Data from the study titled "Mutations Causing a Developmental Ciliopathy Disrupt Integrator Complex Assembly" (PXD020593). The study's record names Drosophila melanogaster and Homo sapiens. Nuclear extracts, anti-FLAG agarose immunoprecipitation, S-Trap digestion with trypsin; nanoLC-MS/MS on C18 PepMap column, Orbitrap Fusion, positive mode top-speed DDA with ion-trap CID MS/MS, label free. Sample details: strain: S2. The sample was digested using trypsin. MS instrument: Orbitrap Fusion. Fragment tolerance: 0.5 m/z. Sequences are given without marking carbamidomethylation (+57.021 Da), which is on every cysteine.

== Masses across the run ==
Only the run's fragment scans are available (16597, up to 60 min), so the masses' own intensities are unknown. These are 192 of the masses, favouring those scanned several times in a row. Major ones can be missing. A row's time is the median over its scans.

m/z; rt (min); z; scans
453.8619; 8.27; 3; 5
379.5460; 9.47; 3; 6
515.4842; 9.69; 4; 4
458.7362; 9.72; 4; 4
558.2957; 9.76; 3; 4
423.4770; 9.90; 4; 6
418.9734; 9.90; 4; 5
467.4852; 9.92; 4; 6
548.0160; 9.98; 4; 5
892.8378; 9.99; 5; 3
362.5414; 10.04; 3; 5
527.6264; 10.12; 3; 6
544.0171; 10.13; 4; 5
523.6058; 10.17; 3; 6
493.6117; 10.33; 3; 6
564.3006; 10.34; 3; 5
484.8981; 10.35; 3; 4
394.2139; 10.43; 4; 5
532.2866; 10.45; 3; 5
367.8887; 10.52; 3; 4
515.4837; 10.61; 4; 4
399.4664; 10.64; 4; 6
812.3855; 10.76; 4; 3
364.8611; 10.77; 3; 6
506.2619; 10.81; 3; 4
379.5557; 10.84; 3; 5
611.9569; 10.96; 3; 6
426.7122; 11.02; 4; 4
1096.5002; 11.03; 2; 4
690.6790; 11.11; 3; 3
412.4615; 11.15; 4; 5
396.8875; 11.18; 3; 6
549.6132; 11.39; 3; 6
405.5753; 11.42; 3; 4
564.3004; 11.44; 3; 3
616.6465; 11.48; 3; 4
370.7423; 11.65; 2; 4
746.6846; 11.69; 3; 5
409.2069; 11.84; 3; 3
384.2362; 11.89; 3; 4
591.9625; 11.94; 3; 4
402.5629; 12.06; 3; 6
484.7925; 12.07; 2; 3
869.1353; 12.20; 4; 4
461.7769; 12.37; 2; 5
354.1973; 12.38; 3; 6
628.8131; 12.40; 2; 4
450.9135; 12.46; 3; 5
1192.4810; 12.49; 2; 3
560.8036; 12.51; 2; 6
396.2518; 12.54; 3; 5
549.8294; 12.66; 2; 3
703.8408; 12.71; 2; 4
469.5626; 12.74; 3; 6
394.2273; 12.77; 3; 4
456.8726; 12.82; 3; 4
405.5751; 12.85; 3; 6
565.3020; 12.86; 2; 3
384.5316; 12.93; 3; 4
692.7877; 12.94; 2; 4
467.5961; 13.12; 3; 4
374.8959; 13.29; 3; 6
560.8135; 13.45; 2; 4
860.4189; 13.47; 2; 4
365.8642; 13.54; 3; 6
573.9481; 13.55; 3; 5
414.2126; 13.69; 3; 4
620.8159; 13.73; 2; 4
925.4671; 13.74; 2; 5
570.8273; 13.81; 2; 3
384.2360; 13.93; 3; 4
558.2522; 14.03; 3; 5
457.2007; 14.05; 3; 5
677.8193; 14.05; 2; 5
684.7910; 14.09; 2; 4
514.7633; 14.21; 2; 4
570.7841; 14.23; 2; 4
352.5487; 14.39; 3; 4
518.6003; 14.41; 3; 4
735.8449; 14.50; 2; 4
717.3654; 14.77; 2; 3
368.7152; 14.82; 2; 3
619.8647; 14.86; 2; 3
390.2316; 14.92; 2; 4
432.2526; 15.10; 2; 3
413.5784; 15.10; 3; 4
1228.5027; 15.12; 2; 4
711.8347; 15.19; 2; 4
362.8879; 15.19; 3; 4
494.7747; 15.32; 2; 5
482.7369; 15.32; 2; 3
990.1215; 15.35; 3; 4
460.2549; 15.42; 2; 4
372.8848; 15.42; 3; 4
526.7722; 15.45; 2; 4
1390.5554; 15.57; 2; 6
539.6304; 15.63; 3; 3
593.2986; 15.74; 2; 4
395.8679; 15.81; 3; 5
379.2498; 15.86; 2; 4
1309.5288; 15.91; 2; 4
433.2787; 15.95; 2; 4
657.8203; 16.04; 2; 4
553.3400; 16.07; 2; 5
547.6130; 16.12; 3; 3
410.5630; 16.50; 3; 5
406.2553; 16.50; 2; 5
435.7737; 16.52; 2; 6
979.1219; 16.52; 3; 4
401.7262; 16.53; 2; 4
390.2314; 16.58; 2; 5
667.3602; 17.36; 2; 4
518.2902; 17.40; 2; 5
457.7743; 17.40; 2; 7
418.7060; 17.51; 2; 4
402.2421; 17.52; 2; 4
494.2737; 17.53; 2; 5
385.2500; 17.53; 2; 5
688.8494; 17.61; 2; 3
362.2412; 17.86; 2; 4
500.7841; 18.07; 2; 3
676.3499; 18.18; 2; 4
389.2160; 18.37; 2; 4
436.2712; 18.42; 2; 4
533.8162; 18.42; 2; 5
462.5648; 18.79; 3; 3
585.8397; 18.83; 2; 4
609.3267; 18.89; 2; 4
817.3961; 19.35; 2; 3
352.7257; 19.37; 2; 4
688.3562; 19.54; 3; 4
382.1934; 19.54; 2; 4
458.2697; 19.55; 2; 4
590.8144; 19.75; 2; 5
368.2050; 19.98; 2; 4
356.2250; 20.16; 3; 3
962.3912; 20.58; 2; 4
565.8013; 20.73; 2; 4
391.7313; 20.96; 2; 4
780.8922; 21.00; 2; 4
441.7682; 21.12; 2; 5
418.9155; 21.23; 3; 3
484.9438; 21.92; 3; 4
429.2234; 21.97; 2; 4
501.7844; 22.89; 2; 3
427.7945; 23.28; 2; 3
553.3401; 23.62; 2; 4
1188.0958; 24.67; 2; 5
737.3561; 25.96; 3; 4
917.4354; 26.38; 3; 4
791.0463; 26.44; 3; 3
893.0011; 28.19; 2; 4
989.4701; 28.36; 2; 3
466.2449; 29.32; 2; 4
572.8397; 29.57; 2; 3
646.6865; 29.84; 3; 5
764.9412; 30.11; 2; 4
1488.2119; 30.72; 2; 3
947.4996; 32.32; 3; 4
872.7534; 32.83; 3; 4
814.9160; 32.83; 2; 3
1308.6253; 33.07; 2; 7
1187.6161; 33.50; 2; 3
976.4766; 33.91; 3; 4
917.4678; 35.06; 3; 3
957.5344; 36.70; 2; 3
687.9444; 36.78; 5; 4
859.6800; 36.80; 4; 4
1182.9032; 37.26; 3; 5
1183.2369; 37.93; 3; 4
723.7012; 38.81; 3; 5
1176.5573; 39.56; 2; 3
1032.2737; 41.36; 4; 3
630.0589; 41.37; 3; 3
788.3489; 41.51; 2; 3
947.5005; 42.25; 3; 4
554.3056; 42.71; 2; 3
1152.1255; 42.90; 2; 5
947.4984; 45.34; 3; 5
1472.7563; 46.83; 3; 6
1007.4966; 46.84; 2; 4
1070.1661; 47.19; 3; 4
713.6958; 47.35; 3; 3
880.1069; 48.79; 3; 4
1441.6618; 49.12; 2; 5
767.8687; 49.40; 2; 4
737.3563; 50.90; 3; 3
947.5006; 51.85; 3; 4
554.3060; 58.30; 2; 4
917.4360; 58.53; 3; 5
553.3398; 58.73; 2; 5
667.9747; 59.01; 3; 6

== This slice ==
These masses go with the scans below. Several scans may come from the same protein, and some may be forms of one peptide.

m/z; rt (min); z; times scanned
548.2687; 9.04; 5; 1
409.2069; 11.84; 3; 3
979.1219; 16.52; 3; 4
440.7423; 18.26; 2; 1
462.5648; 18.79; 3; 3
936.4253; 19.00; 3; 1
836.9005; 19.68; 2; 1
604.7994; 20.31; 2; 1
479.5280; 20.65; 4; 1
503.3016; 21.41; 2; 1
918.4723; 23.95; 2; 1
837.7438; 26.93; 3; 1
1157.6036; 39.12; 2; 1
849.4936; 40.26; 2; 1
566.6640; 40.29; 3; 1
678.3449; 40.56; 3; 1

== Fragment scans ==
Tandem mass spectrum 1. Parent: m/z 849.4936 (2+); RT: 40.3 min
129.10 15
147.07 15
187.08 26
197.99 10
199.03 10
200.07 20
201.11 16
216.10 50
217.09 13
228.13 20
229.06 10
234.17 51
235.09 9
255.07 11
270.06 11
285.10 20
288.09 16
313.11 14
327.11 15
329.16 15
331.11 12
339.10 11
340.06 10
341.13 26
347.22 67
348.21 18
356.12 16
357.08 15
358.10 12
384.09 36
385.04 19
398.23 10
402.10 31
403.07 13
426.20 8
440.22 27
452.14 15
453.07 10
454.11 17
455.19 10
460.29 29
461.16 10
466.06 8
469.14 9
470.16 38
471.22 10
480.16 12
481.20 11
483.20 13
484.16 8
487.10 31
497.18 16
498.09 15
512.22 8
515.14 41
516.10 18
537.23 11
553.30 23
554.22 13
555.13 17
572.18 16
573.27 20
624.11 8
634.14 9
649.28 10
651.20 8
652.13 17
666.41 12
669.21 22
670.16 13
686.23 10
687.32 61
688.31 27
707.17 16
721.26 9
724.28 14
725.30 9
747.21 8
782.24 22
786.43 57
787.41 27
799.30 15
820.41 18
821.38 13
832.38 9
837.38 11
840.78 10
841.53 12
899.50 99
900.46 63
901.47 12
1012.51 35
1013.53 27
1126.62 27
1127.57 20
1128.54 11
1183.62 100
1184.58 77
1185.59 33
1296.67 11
Leading candidate: ADTNLGNILVNLILSK
Reliability: 0.99
Source protein: Nuclear pore complex protein Nup50 (Nup50, Q7K0D8)
Annotated peaks: 147.07 [y1], 187.08 [b2], 216.10 [y2-H2O], 234.17 [y2], 270.06 [b3-H2O], 288.09 [b3], 329.16 [y3-H2O], 347.22 [y3], 384.09 [b4-H2O], 402.10 [b4], 460.29 [y4], 461.16 [y4 isotope], 497.18 [b5-H2O], 515.14 [b5], 516.10 [b5 isotope], 555.13 [b6-NH3], 572.18 [b6], 573.27 [y5], 669.21 [b7-NH3], 686.23 [b7], 687.32 [y6], 688.31 [y6 isotope], 782.24 [b8-NH3], 786.43 [y7], 787.41 [y7 isotope], 799.30 [b8], 899.50 [y8], 900.46 [y8 isotope], 1012.51 [y9], 1013.53 [y9 isotope], 1126.62 [y10], 1127.57 [y10 isotope], 1183.62 [y11], 1184.58 [y11 isotope], 1296.67 [y12]

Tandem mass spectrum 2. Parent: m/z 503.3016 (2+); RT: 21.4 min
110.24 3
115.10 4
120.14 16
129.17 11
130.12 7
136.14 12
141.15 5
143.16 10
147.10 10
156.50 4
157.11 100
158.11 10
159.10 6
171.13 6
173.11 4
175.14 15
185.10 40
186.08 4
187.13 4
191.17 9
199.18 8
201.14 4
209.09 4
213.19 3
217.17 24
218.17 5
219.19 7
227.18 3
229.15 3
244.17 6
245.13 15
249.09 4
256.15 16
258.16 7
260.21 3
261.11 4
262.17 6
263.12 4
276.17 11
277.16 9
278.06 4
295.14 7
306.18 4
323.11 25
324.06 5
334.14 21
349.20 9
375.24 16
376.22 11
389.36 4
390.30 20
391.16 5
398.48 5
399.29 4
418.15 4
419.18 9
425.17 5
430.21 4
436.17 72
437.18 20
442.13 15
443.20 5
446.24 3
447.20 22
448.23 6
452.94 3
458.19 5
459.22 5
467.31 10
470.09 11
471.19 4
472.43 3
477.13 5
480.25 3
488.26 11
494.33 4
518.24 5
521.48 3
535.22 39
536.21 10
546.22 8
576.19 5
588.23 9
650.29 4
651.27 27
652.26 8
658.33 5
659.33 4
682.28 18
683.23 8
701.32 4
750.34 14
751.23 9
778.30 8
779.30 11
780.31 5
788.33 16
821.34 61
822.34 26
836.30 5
Leading candidate: AIAVYLVEK
Reliability: 0.99
Source protein: Glutathione S-transferase D5 (GstD5, Q9VG95) (or a close relative)
Annotated peaks: 136.14 [imm. Y], 147.10 [y1], 157.11 [a2], 185.10 [b2], 256.15 [b3], 276.17 [y2], 375.24 [y3], 488.26 [y4], 518.24 [b5], 651.27 [y5], 652.26 [y5 isotope], 750.34 [y6], 751.23 [y6 isotope], 821.34 [y7], 822.34 [y7 isotope]

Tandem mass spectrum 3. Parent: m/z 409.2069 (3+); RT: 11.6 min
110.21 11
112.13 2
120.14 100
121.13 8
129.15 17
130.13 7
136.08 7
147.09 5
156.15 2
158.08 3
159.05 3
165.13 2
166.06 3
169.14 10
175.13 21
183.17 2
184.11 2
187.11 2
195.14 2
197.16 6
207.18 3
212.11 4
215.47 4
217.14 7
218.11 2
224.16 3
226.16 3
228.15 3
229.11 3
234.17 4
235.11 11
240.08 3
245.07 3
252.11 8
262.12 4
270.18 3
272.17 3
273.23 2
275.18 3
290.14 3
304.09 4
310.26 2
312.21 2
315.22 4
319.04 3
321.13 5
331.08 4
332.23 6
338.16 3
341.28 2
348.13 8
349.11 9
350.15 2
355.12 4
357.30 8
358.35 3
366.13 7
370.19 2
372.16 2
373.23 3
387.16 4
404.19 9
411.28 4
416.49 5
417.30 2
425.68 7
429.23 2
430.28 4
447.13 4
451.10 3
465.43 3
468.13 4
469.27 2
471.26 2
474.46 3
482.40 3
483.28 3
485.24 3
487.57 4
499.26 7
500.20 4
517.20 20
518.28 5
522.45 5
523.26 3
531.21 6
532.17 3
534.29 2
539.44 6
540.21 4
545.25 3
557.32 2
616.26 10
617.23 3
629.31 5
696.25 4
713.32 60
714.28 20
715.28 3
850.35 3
Leading candidate: FNNHPVLNDR
Reliability: 0.99
Source protein: non-specific serine/threonine protein kinase (Tlk, B7Z126)
Annotated peaks: 120.14 [imm. F], 175.13 [y1], 262.12 [b2], 290.14 [y2], 348.13 [a3], 357.30 [y6++], 404.19 [y3], 517.20 [y4], 518.28 [y4 isotope], 616.26 [y5], 617.23 [y5 isotope], 713.32 [y6], 714.28 [y6 isotope], 850.35 [y7]

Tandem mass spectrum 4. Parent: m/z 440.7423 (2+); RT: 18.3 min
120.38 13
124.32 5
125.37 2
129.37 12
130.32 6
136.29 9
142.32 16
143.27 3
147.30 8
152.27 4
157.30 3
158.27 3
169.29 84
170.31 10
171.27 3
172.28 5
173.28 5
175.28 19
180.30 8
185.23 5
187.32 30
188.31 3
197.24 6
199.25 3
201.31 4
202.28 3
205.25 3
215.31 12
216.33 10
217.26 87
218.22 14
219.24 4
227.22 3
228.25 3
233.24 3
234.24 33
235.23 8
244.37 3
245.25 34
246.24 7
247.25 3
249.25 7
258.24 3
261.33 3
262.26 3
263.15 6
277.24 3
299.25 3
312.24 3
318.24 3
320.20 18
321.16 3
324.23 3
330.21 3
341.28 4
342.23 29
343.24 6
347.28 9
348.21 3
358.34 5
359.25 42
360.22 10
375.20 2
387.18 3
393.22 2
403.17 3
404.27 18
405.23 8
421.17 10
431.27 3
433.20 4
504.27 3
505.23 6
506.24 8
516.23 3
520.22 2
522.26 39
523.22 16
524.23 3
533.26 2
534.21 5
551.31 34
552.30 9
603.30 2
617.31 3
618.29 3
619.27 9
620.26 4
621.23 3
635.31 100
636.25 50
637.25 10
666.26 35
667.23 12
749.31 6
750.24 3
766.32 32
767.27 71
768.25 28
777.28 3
Leading candidate: ITDFGLSK
Reliability: 0.95
Source protein: non-specific serine/threonine protein kinase (Tlk, B7Z126) (or a close relative)
Annotated peaks: 147.30 [y1], 187.32 [a2], 215.31 [b2], 234.24 [y2], 312.24 [b3-H2O], 347.28 [y3], 404.27 [y4], 516.23 [b5-H2O], 551.31 [y5], 552.30 [y5 isotope], 666.26 [y6], 667.23 [y6 isotope], 767.27 [y7], 768.25 [y7 isotope]

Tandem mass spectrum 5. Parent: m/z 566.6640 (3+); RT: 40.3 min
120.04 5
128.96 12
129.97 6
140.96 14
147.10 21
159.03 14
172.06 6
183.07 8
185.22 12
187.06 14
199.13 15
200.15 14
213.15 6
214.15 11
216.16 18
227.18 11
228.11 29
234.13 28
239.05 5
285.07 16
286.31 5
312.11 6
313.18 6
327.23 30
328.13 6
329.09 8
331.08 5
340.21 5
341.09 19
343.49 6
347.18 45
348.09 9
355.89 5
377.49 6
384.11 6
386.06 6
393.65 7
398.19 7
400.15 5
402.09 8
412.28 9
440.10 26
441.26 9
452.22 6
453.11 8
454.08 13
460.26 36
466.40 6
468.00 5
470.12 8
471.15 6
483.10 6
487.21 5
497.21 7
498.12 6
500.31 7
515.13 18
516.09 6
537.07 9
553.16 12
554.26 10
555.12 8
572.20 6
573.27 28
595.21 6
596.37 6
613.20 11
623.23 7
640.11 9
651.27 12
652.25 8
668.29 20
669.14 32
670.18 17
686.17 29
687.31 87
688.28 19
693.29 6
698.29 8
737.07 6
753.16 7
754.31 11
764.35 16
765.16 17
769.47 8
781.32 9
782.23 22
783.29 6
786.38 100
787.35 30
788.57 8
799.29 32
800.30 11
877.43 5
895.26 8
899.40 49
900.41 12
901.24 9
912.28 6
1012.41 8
Same neutral mass as scan 1, in a different charge state and at about the same time. Shared peaks include that scan's y1, y2, y3, y4, y5, y6, y7 and y8.
Leading candidate: ADTNLGNILVNLILSK
Reliability: 0.99
Source protein: Nuclear pore complex protein Nup50 (Nup50, Q7K0D8)
Annotated peaks: 128.96 [y1-H2O], 147.10 [y1], 159.03 [a2], 187.06 [b2], 234.13 [y2], 329.09 [y3-H2O], 347.18 [y3], 384.11 [b4-H2O], 393.65 [y7++], 400.15 [b8++], 402.09 [b4], 460.26 [y4], 515.13 [b5], 516.09 [b5 isotope], 572.20 [b6], 573.27 [y5], 669.14 [b7-NH3], 670.18 [b7-NH3 isotope], 686.17 [b7], 687.31 [y6], 688.28 [y6 isotope], 781.32 [b8-H2O], 786.38 [y7], 787.35 [y7 isotope], 799.29 [b8], 800.30 [b8 isotope], 899.40 [y8], 900.41 [y8 isotope], 912.28 [b9]

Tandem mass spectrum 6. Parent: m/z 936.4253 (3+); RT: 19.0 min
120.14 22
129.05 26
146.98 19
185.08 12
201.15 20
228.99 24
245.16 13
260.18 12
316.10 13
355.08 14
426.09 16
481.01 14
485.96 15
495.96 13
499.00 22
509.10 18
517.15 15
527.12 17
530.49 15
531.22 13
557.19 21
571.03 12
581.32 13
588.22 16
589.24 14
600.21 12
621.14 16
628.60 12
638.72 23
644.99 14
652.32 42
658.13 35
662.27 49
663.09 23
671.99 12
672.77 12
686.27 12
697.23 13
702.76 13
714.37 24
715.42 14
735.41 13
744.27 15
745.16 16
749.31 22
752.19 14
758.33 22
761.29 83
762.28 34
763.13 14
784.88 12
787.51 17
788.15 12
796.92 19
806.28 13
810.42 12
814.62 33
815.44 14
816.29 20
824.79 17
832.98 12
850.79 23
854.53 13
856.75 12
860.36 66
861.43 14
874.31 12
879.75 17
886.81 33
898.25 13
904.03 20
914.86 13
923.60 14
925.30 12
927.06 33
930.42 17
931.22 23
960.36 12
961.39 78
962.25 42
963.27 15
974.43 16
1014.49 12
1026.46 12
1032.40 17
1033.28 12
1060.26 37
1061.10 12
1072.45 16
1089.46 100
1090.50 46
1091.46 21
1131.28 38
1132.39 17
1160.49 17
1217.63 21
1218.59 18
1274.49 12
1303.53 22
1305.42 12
Leading candidate: MPPCATSADEAGSGGGSGGAGATVVNNSSLK
Reliability: 0.99
Source protein: non-specific serine/threonine protein kinase (Tlk, B7Z126)
Annotated peaks: 146.98 [y1], 228.99 [b2], 260.18 [y2], 485.96 [b4], 557.19 [b5], 658.13 [b6], 662.27 [y6], 663.09 [y6 isotope], 686.27 [b15-H2O++], 744.27 [y7-NH3], 745.16 [b7], 761.29 [y7], 762.28 [y7 isotope], 810.42 [y19++], 816.29 [b8], 860.36 [y8], 861.43 [y8 isotope], 874.31 [y21++], 914.86 [b22-H2O++], 931.22 [b9], 961.39 [y9], 962.25 [y9 isotope], 974.43 [b23++], 1032.40 [y10], 1033.28 [y10 isotope], 1060.26 [b10], 1061.10 [b10 isotope], 1072.45 [y11-NH3], 1089.46 [y11], 1090.50 [y11 isotope], 1131.28 [b11], 1132.39 [b11 isotope], 1160.49 [y12], 1217.63 [y13], 1218.59 [y13 isotope], 1274.49 [y14 or b29++]

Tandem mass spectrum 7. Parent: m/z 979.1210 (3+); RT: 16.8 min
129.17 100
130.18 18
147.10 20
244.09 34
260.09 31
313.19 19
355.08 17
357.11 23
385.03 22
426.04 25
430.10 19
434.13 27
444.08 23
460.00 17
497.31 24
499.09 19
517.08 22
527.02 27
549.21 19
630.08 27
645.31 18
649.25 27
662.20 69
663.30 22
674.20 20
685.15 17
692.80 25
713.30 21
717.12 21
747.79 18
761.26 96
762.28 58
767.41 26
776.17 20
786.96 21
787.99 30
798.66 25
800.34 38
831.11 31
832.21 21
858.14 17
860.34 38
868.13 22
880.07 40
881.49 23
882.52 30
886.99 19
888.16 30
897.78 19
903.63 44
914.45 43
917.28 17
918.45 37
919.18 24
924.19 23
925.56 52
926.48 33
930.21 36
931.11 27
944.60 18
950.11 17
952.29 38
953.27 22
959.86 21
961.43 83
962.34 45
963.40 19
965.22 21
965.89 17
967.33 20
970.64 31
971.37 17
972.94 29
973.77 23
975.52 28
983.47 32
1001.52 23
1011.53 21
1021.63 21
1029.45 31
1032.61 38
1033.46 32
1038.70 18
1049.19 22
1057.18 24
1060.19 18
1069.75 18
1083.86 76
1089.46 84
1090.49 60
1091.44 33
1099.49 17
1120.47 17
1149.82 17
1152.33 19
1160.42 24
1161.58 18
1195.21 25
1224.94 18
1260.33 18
Compared with scan 6, this peptide measures about 128.09 Da heavier. Recurring here: scan 6's y1, y2, y6, y7, y8, y9, y10 and y11. Shifted by that mass: scan 6's b2 to 357.11 (b3 here), b5 to 685.15 (b6 here).
Leading candidate: KMPPCATSADEAGSGGGSGGAGATVVNNSSLK
Reliability: 0.99
Source protein: non-specific serine/threonine protein kinase (Tlk, B7Z126)
Annotated peaks: 147.10 [y1], 260.09 [y2], 357.11 [b3], 434.13 [y4], 662.20 [y6], 663.30 [y6 isotope], 685.15 [b6], 761.26 [y7], 762.28 [y7 isotope], 787.99 [b17++], 831.11 [b18++], 860.34 [y8], 888.16 [b20++], 952.29 [b22++], 961.43 [y9], 962.34 [y9 isotope], 1029.45 [b24-H2O++], 1032.61 [y10], 1089.46 [y11], 1090.49 [y11 isotope], 1160.42 [a11 or y12]

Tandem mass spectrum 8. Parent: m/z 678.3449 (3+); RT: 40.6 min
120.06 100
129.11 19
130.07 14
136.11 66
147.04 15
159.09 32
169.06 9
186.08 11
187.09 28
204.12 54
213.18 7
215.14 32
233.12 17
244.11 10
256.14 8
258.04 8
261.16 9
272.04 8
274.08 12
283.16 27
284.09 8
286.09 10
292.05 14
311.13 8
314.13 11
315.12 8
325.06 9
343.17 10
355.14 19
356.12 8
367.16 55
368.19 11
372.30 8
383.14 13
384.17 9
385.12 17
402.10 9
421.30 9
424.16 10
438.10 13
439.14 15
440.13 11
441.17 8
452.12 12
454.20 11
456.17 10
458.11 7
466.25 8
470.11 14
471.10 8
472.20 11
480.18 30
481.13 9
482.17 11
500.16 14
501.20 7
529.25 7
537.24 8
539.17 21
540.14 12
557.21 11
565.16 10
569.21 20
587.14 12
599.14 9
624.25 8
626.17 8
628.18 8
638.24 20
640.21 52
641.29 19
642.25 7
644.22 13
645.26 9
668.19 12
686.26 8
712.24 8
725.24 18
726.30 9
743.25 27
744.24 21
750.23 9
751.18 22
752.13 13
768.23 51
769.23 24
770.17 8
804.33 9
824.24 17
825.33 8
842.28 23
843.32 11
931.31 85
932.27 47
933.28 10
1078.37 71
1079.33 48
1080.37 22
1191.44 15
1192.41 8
Leading candidate: VDVWSVGVIFYQCLYGK
Reliability: 0.99
Source protein: non-specific serine/threonine protein kinase (Tlk, B7Z126)
Annotated peaks: 120.06 [imm. F], 136.11 [imm. Y], 147.04 [y1], 159.09 [imm. W], 187.09 [a2 or y2-NH3], 204.12 [y2], 215.14 [b2], 286.09 [a3], 314.13 [b3], 367.16 [y3], 368.19 [y3 isotope], 372.30 [b7++], 466.25 [y7++], 472.20 [a4], 480.18 [y4], 481.13 [y4 isotope], 482.17 [b4-H2O], 500.16 [b4], 569.21 [b5-H2O], 587.14 [b5], 624.25 [b11-H2O++], 640.21 [y5], 641.29 [y5 isotope], 668.19 [b6-H2O], 686.26 [b6], 725.24 [b7-H2O], 726.30 [b7-H2O isotope], 743.25 [b7], 750.23 [y6-H2O], 768.23 [y6], 769.23 [y6 isotope], 842.28 [b8], 843.32 [b8 isotope], 931.31 [y7], 932.27 [y7 isotope], 1078.37 [y8], 1079.33 [y8 isotope], 1191.44 [y9], 1192.41 [y9 isotope]

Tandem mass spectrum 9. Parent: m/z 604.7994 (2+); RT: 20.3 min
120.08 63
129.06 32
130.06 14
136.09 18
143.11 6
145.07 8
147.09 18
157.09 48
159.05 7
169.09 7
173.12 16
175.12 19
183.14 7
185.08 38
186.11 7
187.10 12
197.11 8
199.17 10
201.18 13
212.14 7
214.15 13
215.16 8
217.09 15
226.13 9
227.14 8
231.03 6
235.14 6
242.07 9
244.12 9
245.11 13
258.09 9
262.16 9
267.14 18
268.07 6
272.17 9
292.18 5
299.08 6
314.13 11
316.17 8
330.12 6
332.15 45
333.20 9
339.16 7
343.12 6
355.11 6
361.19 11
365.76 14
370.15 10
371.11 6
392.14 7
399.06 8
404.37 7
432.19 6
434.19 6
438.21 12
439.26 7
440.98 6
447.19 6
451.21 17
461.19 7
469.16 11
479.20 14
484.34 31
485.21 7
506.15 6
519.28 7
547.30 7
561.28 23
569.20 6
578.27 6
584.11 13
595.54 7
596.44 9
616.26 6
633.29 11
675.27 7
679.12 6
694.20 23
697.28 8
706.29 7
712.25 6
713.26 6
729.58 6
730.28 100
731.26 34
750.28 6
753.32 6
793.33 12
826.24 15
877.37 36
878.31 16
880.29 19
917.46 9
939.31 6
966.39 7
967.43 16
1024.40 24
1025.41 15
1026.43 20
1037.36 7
Leading candidate: SPFFPNSAVDK
Reliability: 0.99
Source protein: Checkpoint suppressor 1-like, isoform A (CHES-1-like, Q9W3Q5)
Annotated peaks: 120.08 [imm. F], 129.06 [y1-H2O], 147.09 [y1], 157.09 [a2], 185.08 [b2], 244.12 [y2-H2O], 245.11 [y2-NH3], 262.16 [y2], 314.13 [b3-H2O], 332.15 [b3], 343.12 [y3-H2O], 361.19 [y3], 365.76 [y7++], 432.19 [y4], 451.21 [a4], 461.19 [b4-H2O], 479.20 [b4], 519.28 [y5], 561.28 [y10++], 616.26 [y6-NH3], 633.29 [y6], 712.25 [y7-H2O], 713.26 [y7-NH3], 730.28 [y7], 731.26 [y7 isotope], 877.37 [y8], 878.31 [y8 isotope], 1024.40 [y9], 1025.41 [y9 isotope]

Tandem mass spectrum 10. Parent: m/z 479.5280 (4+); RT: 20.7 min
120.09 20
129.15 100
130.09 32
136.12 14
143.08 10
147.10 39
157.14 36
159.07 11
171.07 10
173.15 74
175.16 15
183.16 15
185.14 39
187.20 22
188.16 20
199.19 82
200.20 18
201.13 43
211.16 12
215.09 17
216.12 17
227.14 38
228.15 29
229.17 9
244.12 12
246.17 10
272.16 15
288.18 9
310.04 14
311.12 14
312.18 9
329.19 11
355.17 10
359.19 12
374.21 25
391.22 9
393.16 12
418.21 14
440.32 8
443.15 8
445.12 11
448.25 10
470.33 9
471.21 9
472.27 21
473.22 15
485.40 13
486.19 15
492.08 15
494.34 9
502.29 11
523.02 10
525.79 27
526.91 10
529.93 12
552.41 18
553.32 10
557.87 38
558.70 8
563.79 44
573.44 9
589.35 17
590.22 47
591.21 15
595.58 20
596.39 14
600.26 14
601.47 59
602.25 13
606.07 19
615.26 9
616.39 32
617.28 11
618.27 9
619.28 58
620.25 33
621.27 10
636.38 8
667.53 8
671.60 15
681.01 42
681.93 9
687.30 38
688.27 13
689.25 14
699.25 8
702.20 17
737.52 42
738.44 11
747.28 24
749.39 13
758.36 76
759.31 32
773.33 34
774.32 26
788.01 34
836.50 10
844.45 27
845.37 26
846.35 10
Leading candidate: LLNTLEKDQLKPEFVK
Reliability: 0.99
Source protein: Glutathione S-transferase D5 (GstD5, Q9VG95)
Annotated peaks: 120.09 [imm. F], 129.15 [y1-H2O], 147.10 [y1], 199.19 [a2], 227.14 [b2], 246.17 [y2], 393.16 [y3], 552.41 [y9++], 563.79 [y14+++], 601.47 [y15+++], 616.39 [y10++], 619.28 [y5], 681.01 [y11++], 737.52 [y12++], 747.28 [y6], 788.01 [y13++]

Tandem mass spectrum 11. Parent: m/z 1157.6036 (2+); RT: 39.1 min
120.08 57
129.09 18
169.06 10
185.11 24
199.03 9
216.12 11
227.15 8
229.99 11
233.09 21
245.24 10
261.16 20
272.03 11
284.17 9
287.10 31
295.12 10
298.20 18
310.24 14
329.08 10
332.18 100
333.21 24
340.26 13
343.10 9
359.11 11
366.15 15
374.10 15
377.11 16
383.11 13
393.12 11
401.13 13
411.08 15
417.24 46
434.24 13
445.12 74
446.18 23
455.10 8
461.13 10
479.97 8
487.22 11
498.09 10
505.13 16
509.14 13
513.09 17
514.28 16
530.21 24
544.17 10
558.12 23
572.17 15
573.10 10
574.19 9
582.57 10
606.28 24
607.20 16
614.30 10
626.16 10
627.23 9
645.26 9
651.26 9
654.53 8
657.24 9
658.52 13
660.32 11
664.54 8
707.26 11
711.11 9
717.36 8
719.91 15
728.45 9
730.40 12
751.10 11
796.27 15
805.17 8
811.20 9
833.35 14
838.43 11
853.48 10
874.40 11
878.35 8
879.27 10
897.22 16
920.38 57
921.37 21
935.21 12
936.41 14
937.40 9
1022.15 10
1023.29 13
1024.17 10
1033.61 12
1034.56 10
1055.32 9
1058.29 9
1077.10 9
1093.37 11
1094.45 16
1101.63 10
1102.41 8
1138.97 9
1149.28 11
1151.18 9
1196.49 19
Leading candidate: LAFLLSQTDEYISNLTQMVK
Reliability: 0.99
Source protein: ATP-dependent helicase brm (brm, P25439)
Annotated peaks: 120.08 [imm. F], 129.09 [y1-H2O], 185.11 [b2], 332.18 [b3], 359.11 [y3-H2O], 377.11 [y3], 417.24 [a4], 445.12 [b4], 446.18 [b4 isotope], 487.22 [y4-H2O], 505.13 [y4], 530.21 [a5], 558.12 [b5], 606.28 [y5], 645.26 [b6], 833.35 [y7], 874.40 [b8], 920.38 [y8], 921.37 [y8 isotope], 1033.61 [y9], 1034.56 [y9 isotope], 1196.49 [y10]

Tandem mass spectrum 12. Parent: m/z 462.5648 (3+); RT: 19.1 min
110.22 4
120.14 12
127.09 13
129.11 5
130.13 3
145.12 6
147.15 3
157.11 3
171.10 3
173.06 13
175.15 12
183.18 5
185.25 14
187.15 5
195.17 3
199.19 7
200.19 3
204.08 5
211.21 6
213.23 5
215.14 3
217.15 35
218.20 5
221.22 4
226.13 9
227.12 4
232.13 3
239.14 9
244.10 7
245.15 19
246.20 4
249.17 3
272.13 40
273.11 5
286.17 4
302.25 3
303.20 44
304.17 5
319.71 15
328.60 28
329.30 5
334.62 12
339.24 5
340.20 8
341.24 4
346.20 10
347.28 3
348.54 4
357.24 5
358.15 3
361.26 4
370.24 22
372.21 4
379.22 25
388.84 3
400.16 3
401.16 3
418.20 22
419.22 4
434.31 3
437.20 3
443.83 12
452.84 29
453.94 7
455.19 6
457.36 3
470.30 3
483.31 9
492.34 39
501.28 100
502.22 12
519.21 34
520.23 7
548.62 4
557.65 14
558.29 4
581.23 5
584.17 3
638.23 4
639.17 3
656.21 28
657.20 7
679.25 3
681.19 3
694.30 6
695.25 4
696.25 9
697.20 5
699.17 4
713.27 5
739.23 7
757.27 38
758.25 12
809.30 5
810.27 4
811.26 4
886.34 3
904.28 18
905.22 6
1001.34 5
Leading candidate: unassigned

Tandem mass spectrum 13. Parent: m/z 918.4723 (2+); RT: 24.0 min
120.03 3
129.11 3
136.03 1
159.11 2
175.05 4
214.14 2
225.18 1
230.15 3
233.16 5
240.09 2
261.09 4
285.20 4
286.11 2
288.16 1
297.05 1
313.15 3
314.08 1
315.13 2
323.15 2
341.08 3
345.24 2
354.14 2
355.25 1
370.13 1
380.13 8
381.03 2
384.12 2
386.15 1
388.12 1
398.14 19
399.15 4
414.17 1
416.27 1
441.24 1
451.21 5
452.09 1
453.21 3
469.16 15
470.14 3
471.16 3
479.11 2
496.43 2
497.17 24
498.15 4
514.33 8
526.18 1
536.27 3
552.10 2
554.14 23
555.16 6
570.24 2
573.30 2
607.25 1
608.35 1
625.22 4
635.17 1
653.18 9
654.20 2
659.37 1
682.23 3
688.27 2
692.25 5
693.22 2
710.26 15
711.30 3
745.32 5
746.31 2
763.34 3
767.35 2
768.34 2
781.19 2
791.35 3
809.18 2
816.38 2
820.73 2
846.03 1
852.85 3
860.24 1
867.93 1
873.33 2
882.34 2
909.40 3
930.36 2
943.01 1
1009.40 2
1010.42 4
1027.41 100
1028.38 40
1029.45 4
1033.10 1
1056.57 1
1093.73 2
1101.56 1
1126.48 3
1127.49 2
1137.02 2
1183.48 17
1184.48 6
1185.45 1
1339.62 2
Leading candidate: (-17.03)-QQTGVGVGVPGGAGGNTAGLR
Reliability: 0.99
Source protein: non-specific serine/threonine protein kinase (Tlk, B7Z126)
Annotated peaks: 175.05 [y1], 313.15 [a3], 341.08 [b3], 345.24 [y3], 380.13 [b4-H2O], 398.14 [b4], 469.16 [a5], 479.11 [b5-H2O], 497.17 [b5], 498.15 [b5 isotope], 514.33 [y12++], 536.27 [b6-H2O], 554.14 [b6], 555.16 [b6 isotope], 625.22 [a7], 653.18 [b7], 654.20 [b7 isotope], 682.23 [a8], 692.25 [b8-H2O], 710.26 [b8], 711.30 [b8 isotope], 745.32 [y8], 746.31 [y8 isotope], 791.35 [b9-H2O], 909.40 [precursor-H2O++], 930.36 [y11], 1010.42 [y12-NH3], 1027.41 [y12], 1028.38 [y12 isotope], 1126.48 [y13], 1127.49 [y13 isotope], 1183.48 [y14], 1184.48 [y14 isotope]

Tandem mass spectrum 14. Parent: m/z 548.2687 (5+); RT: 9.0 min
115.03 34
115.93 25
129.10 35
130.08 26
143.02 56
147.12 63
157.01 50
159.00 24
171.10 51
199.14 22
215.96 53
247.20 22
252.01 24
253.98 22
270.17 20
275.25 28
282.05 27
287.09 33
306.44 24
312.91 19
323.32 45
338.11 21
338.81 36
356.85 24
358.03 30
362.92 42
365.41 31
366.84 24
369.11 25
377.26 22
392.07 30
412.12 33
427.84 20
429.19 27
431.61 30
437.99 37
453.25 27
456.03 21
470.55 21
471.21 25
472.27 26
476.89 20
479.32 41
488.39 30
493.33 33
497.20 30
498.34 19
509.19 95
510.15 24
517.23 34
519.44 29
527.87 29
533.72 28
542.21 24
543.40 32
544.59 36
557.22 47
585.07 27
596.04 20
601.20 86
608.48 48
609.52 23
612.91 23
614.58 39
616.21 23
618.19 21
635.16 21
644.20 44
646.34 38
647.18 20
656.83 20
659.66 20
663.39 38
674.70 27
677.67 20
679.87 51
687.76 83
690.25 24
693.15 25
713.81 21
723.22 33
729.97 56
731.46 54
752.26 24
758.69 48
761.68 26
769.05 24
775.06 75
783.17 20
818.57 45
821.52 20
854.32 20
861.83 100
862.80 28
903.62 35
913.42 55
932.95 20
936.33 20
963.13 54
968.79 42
Leading candidate: AASQALSSPTTSSSSSSNTTTHHPHKK
Reliability: 0.99
Source protein: Checkpoint suppressor 1-like, isoform A (CHES-1-like, Q9W3Q5)
Annotated peaks: 115.03 [a2], 129.10 [y1-H2O], 143.02 [b2], 147.12 [y1], 275.25 [y2], 358.03 [b4], 412.12 [y3], 429.19 [b5], 509.19 [y4], 510.15 [y4 isotope], 542.21 [b6], 544.59 [precursor-H2O^5], 646.34 [y5], 647.18 [y5 isotope], 731.46 [y13++], 775.06 [y14++], 818.57 [y15++], 861.83 [y16++], 963.13 [y18++]

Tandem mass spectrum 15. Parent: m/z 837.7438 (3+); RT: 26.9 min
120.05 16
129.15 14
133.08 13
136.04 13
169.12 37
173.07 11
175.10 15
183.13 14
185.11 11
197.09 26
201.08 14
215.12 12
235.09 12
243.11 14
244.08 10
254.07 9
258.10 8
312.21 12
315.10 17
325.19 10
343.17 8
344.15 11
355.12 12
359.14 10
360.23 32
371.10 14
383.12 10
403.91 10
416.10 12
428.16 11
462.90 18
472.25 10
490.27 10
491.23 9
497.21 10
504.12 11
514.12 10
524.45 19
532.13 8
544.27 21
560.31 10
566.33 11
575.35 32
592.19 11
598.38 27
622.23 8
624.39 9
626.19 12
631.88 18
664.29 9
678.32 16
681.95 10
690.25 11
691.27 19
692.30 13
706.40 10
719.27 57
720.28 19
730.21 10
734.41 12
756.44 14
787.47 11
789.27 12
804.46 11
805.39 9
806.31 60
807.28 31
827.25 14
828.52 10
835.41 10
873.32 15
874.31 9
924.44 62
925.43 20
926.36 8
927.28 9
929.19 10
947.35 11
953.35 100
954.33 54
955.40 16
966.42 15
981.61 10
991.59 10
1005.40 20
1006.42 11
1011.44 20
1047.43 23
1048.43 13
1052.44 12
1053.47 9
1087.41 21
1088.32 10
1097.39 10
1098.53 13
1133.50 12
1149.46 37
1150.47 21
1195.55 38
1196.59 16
Leading candidate: LEDPHVLNEVTDPVFSPTCSVR
Reliability: 0.99
Source protein: Isoform E of Protein CREBRF homolog (REPTOR, Q9VC61-2) (or a close relative)
Annotated peaks: 120.05 [imm. F], 175.10 [y1], 243.11 [b2], 343.17 [y3-H2O], 344.15 [y3-NH3], 360.23 [y6++], 504.12 [y4-NH3], 575.35 [y10++], 592.19 [b5], 622.23 [y5], 681.95 [b12++], 691.27 [b6], 719.27 [y6], 720.28 [y6 isotope], 730.21 [b13++], 789.27 [y7-NH3], 806.31 [y7], 807.28 [y7 isotope], 953.35 [y8], 954.33 [y8 isotope], 1047.43 [b9], 1048.43 [b9 isotope], 1052.44 [y9], 1053.47 [y9 isotope], 1149.46 [y10], 1150.47 [y10 isotope]

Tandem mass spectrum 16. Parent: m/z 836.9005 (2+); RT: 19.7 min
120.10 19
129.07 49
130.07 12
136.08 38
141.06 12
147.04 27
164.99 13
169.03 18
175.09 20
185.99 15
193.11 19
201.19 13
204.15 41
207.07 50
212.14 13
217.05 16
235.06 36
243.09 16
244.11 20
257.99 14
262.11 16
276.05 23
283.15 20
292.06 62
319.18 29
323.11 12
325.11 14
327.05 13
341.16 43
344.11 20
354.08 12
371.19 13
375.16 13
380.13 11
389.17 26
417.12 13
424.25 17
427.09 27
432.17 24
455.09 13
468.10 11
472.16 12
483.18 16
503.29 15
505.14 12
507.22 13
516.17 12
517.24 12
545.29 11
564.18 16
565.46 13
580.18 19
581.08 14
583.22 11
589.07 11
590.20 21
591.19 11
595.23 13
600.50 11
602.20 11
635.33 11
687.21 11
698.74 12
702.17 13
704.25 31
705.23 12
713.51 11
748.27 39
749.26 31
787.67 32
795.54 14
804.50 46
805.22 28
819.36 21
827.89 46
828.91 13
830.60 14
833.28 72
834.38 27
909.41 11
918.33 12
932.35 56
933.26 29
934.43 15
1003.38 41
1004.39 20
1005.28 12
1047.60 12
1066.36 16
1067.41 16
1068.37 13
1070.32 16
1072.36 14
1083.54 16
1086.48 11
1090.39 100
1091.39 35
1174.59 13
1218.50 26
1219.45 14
Leading candidate: SFGYQSAVENSQLSR
Reliability: 0.99
Source protein: Isoform E of Protein CREBRF homolog (REPTOR, Q9VC61-2) (or a close relative)
Annotated peaks: 120.10 [imm. F], 136.08 [imm. Y], 175.09 [y1], 207.07 [a2], 217.05 [b2-H2O], 235.06 [b2], 262.11 [y2], 292.06 [b3], 375.16 [y3], 417.12 [y7++], 427.09 [a4], 455.09 [b4], 503.29 [y4], 583.22 [b5], 590.20 [y5], 591.19 [y5 isotope], 687.21 [y6-NH3], 704.25 [y6], 705.23 [y6 isotope], 827.89 [precursor-H2O++], 833.28 [y7], 834.38 [y7 isotope], 932.35 [y8], 933.26 [y8 isotope], 1003.38 [y9], 1004.39 [y9 isotope], 1066.36 [b10-NH3], 1090.39 [y10], 1091.39 [y10 isotope], 1218.50 [y11], 1219.45 [y11 isotope]

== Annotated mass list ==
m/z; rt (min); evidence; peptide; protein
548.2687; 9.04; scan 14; AASQALSSPTTSSSSSSNTTTHHPHKK; CHES-1-like
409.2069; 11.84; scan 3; FNNHPVLNDR; Tlk
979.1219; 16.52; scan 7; KMPPCATSADEAGSGGGSGGAGATVVNNSSLK; Tlk
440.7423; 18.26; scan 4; ITDFGLSK; Tlk (or a close relative)
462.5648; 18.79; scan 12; unlabelled; -
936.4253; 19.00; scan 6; MPPCATSADEAGSGGGSGGAGATVVNNSSLK; Tlk
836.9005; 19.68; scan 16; SFGYQSAVENSQLSR; REPTOR (or a close relative)
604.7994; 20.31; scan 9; SPFFPNSAVDK; CHES-1-like
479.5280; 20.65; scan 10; LLNTLEKDQLKPEFVK; GstD5
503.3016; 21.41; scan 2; AIAVYLVEK; GstD5 (or a close relative)
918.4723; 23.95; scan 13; (-17.03)-QQTGVGVGVPGGAGGNTAGLR; Tlk
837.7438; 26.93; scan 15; LEDPHVLNEVTDPVFSPTCSVR; REPTOR (or a close relative)
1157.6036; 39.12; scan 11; LAFLLSQTDEYISNLTQMVK; brm
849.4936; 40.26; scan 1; ADTNLGNILVNLILSK; Nup50
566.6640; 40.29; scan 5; ADTNLGNILVNLILSK; Nup50
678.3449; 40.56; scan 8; VDVWSVGVIFYQCLYGK; Tlk

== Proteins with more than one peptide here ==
- Scans 2 and 10: 2 peptides of Glutathione S-transferase D5 (GstD5, Q9VG95). These scans cover residues 30-45 and 67-75 of its 216 residues. 1 of the peptides could also come from a close relative.
- Scans 3, 4, 6, 7, 8 and 13: 6 peptides of non-specific serine/threonine protein kinase (Tlk, B7Z126). These scans cover residues 458-489, 562-582, 1140-1149, 1299-1306 and 1350-1366 of its 1489 residues. 1 of the peptides could also come from a close relative.
- Scans 9 and 14: 2 peptides of Checkpoint suppressor 1-like, isoform A (CHES-1-like, Q9W3Q5). These scans cover residues 376-402 and 790-800 of its 1268 residues.
- Scans 15 and 16: 2 peptides of Isoform E of Protein CREBRF homolog (REPTOR, Q9VC61-2). These scans cover residues 487-501 and 624-645 of its 814 residues. Each could also come from a close relative.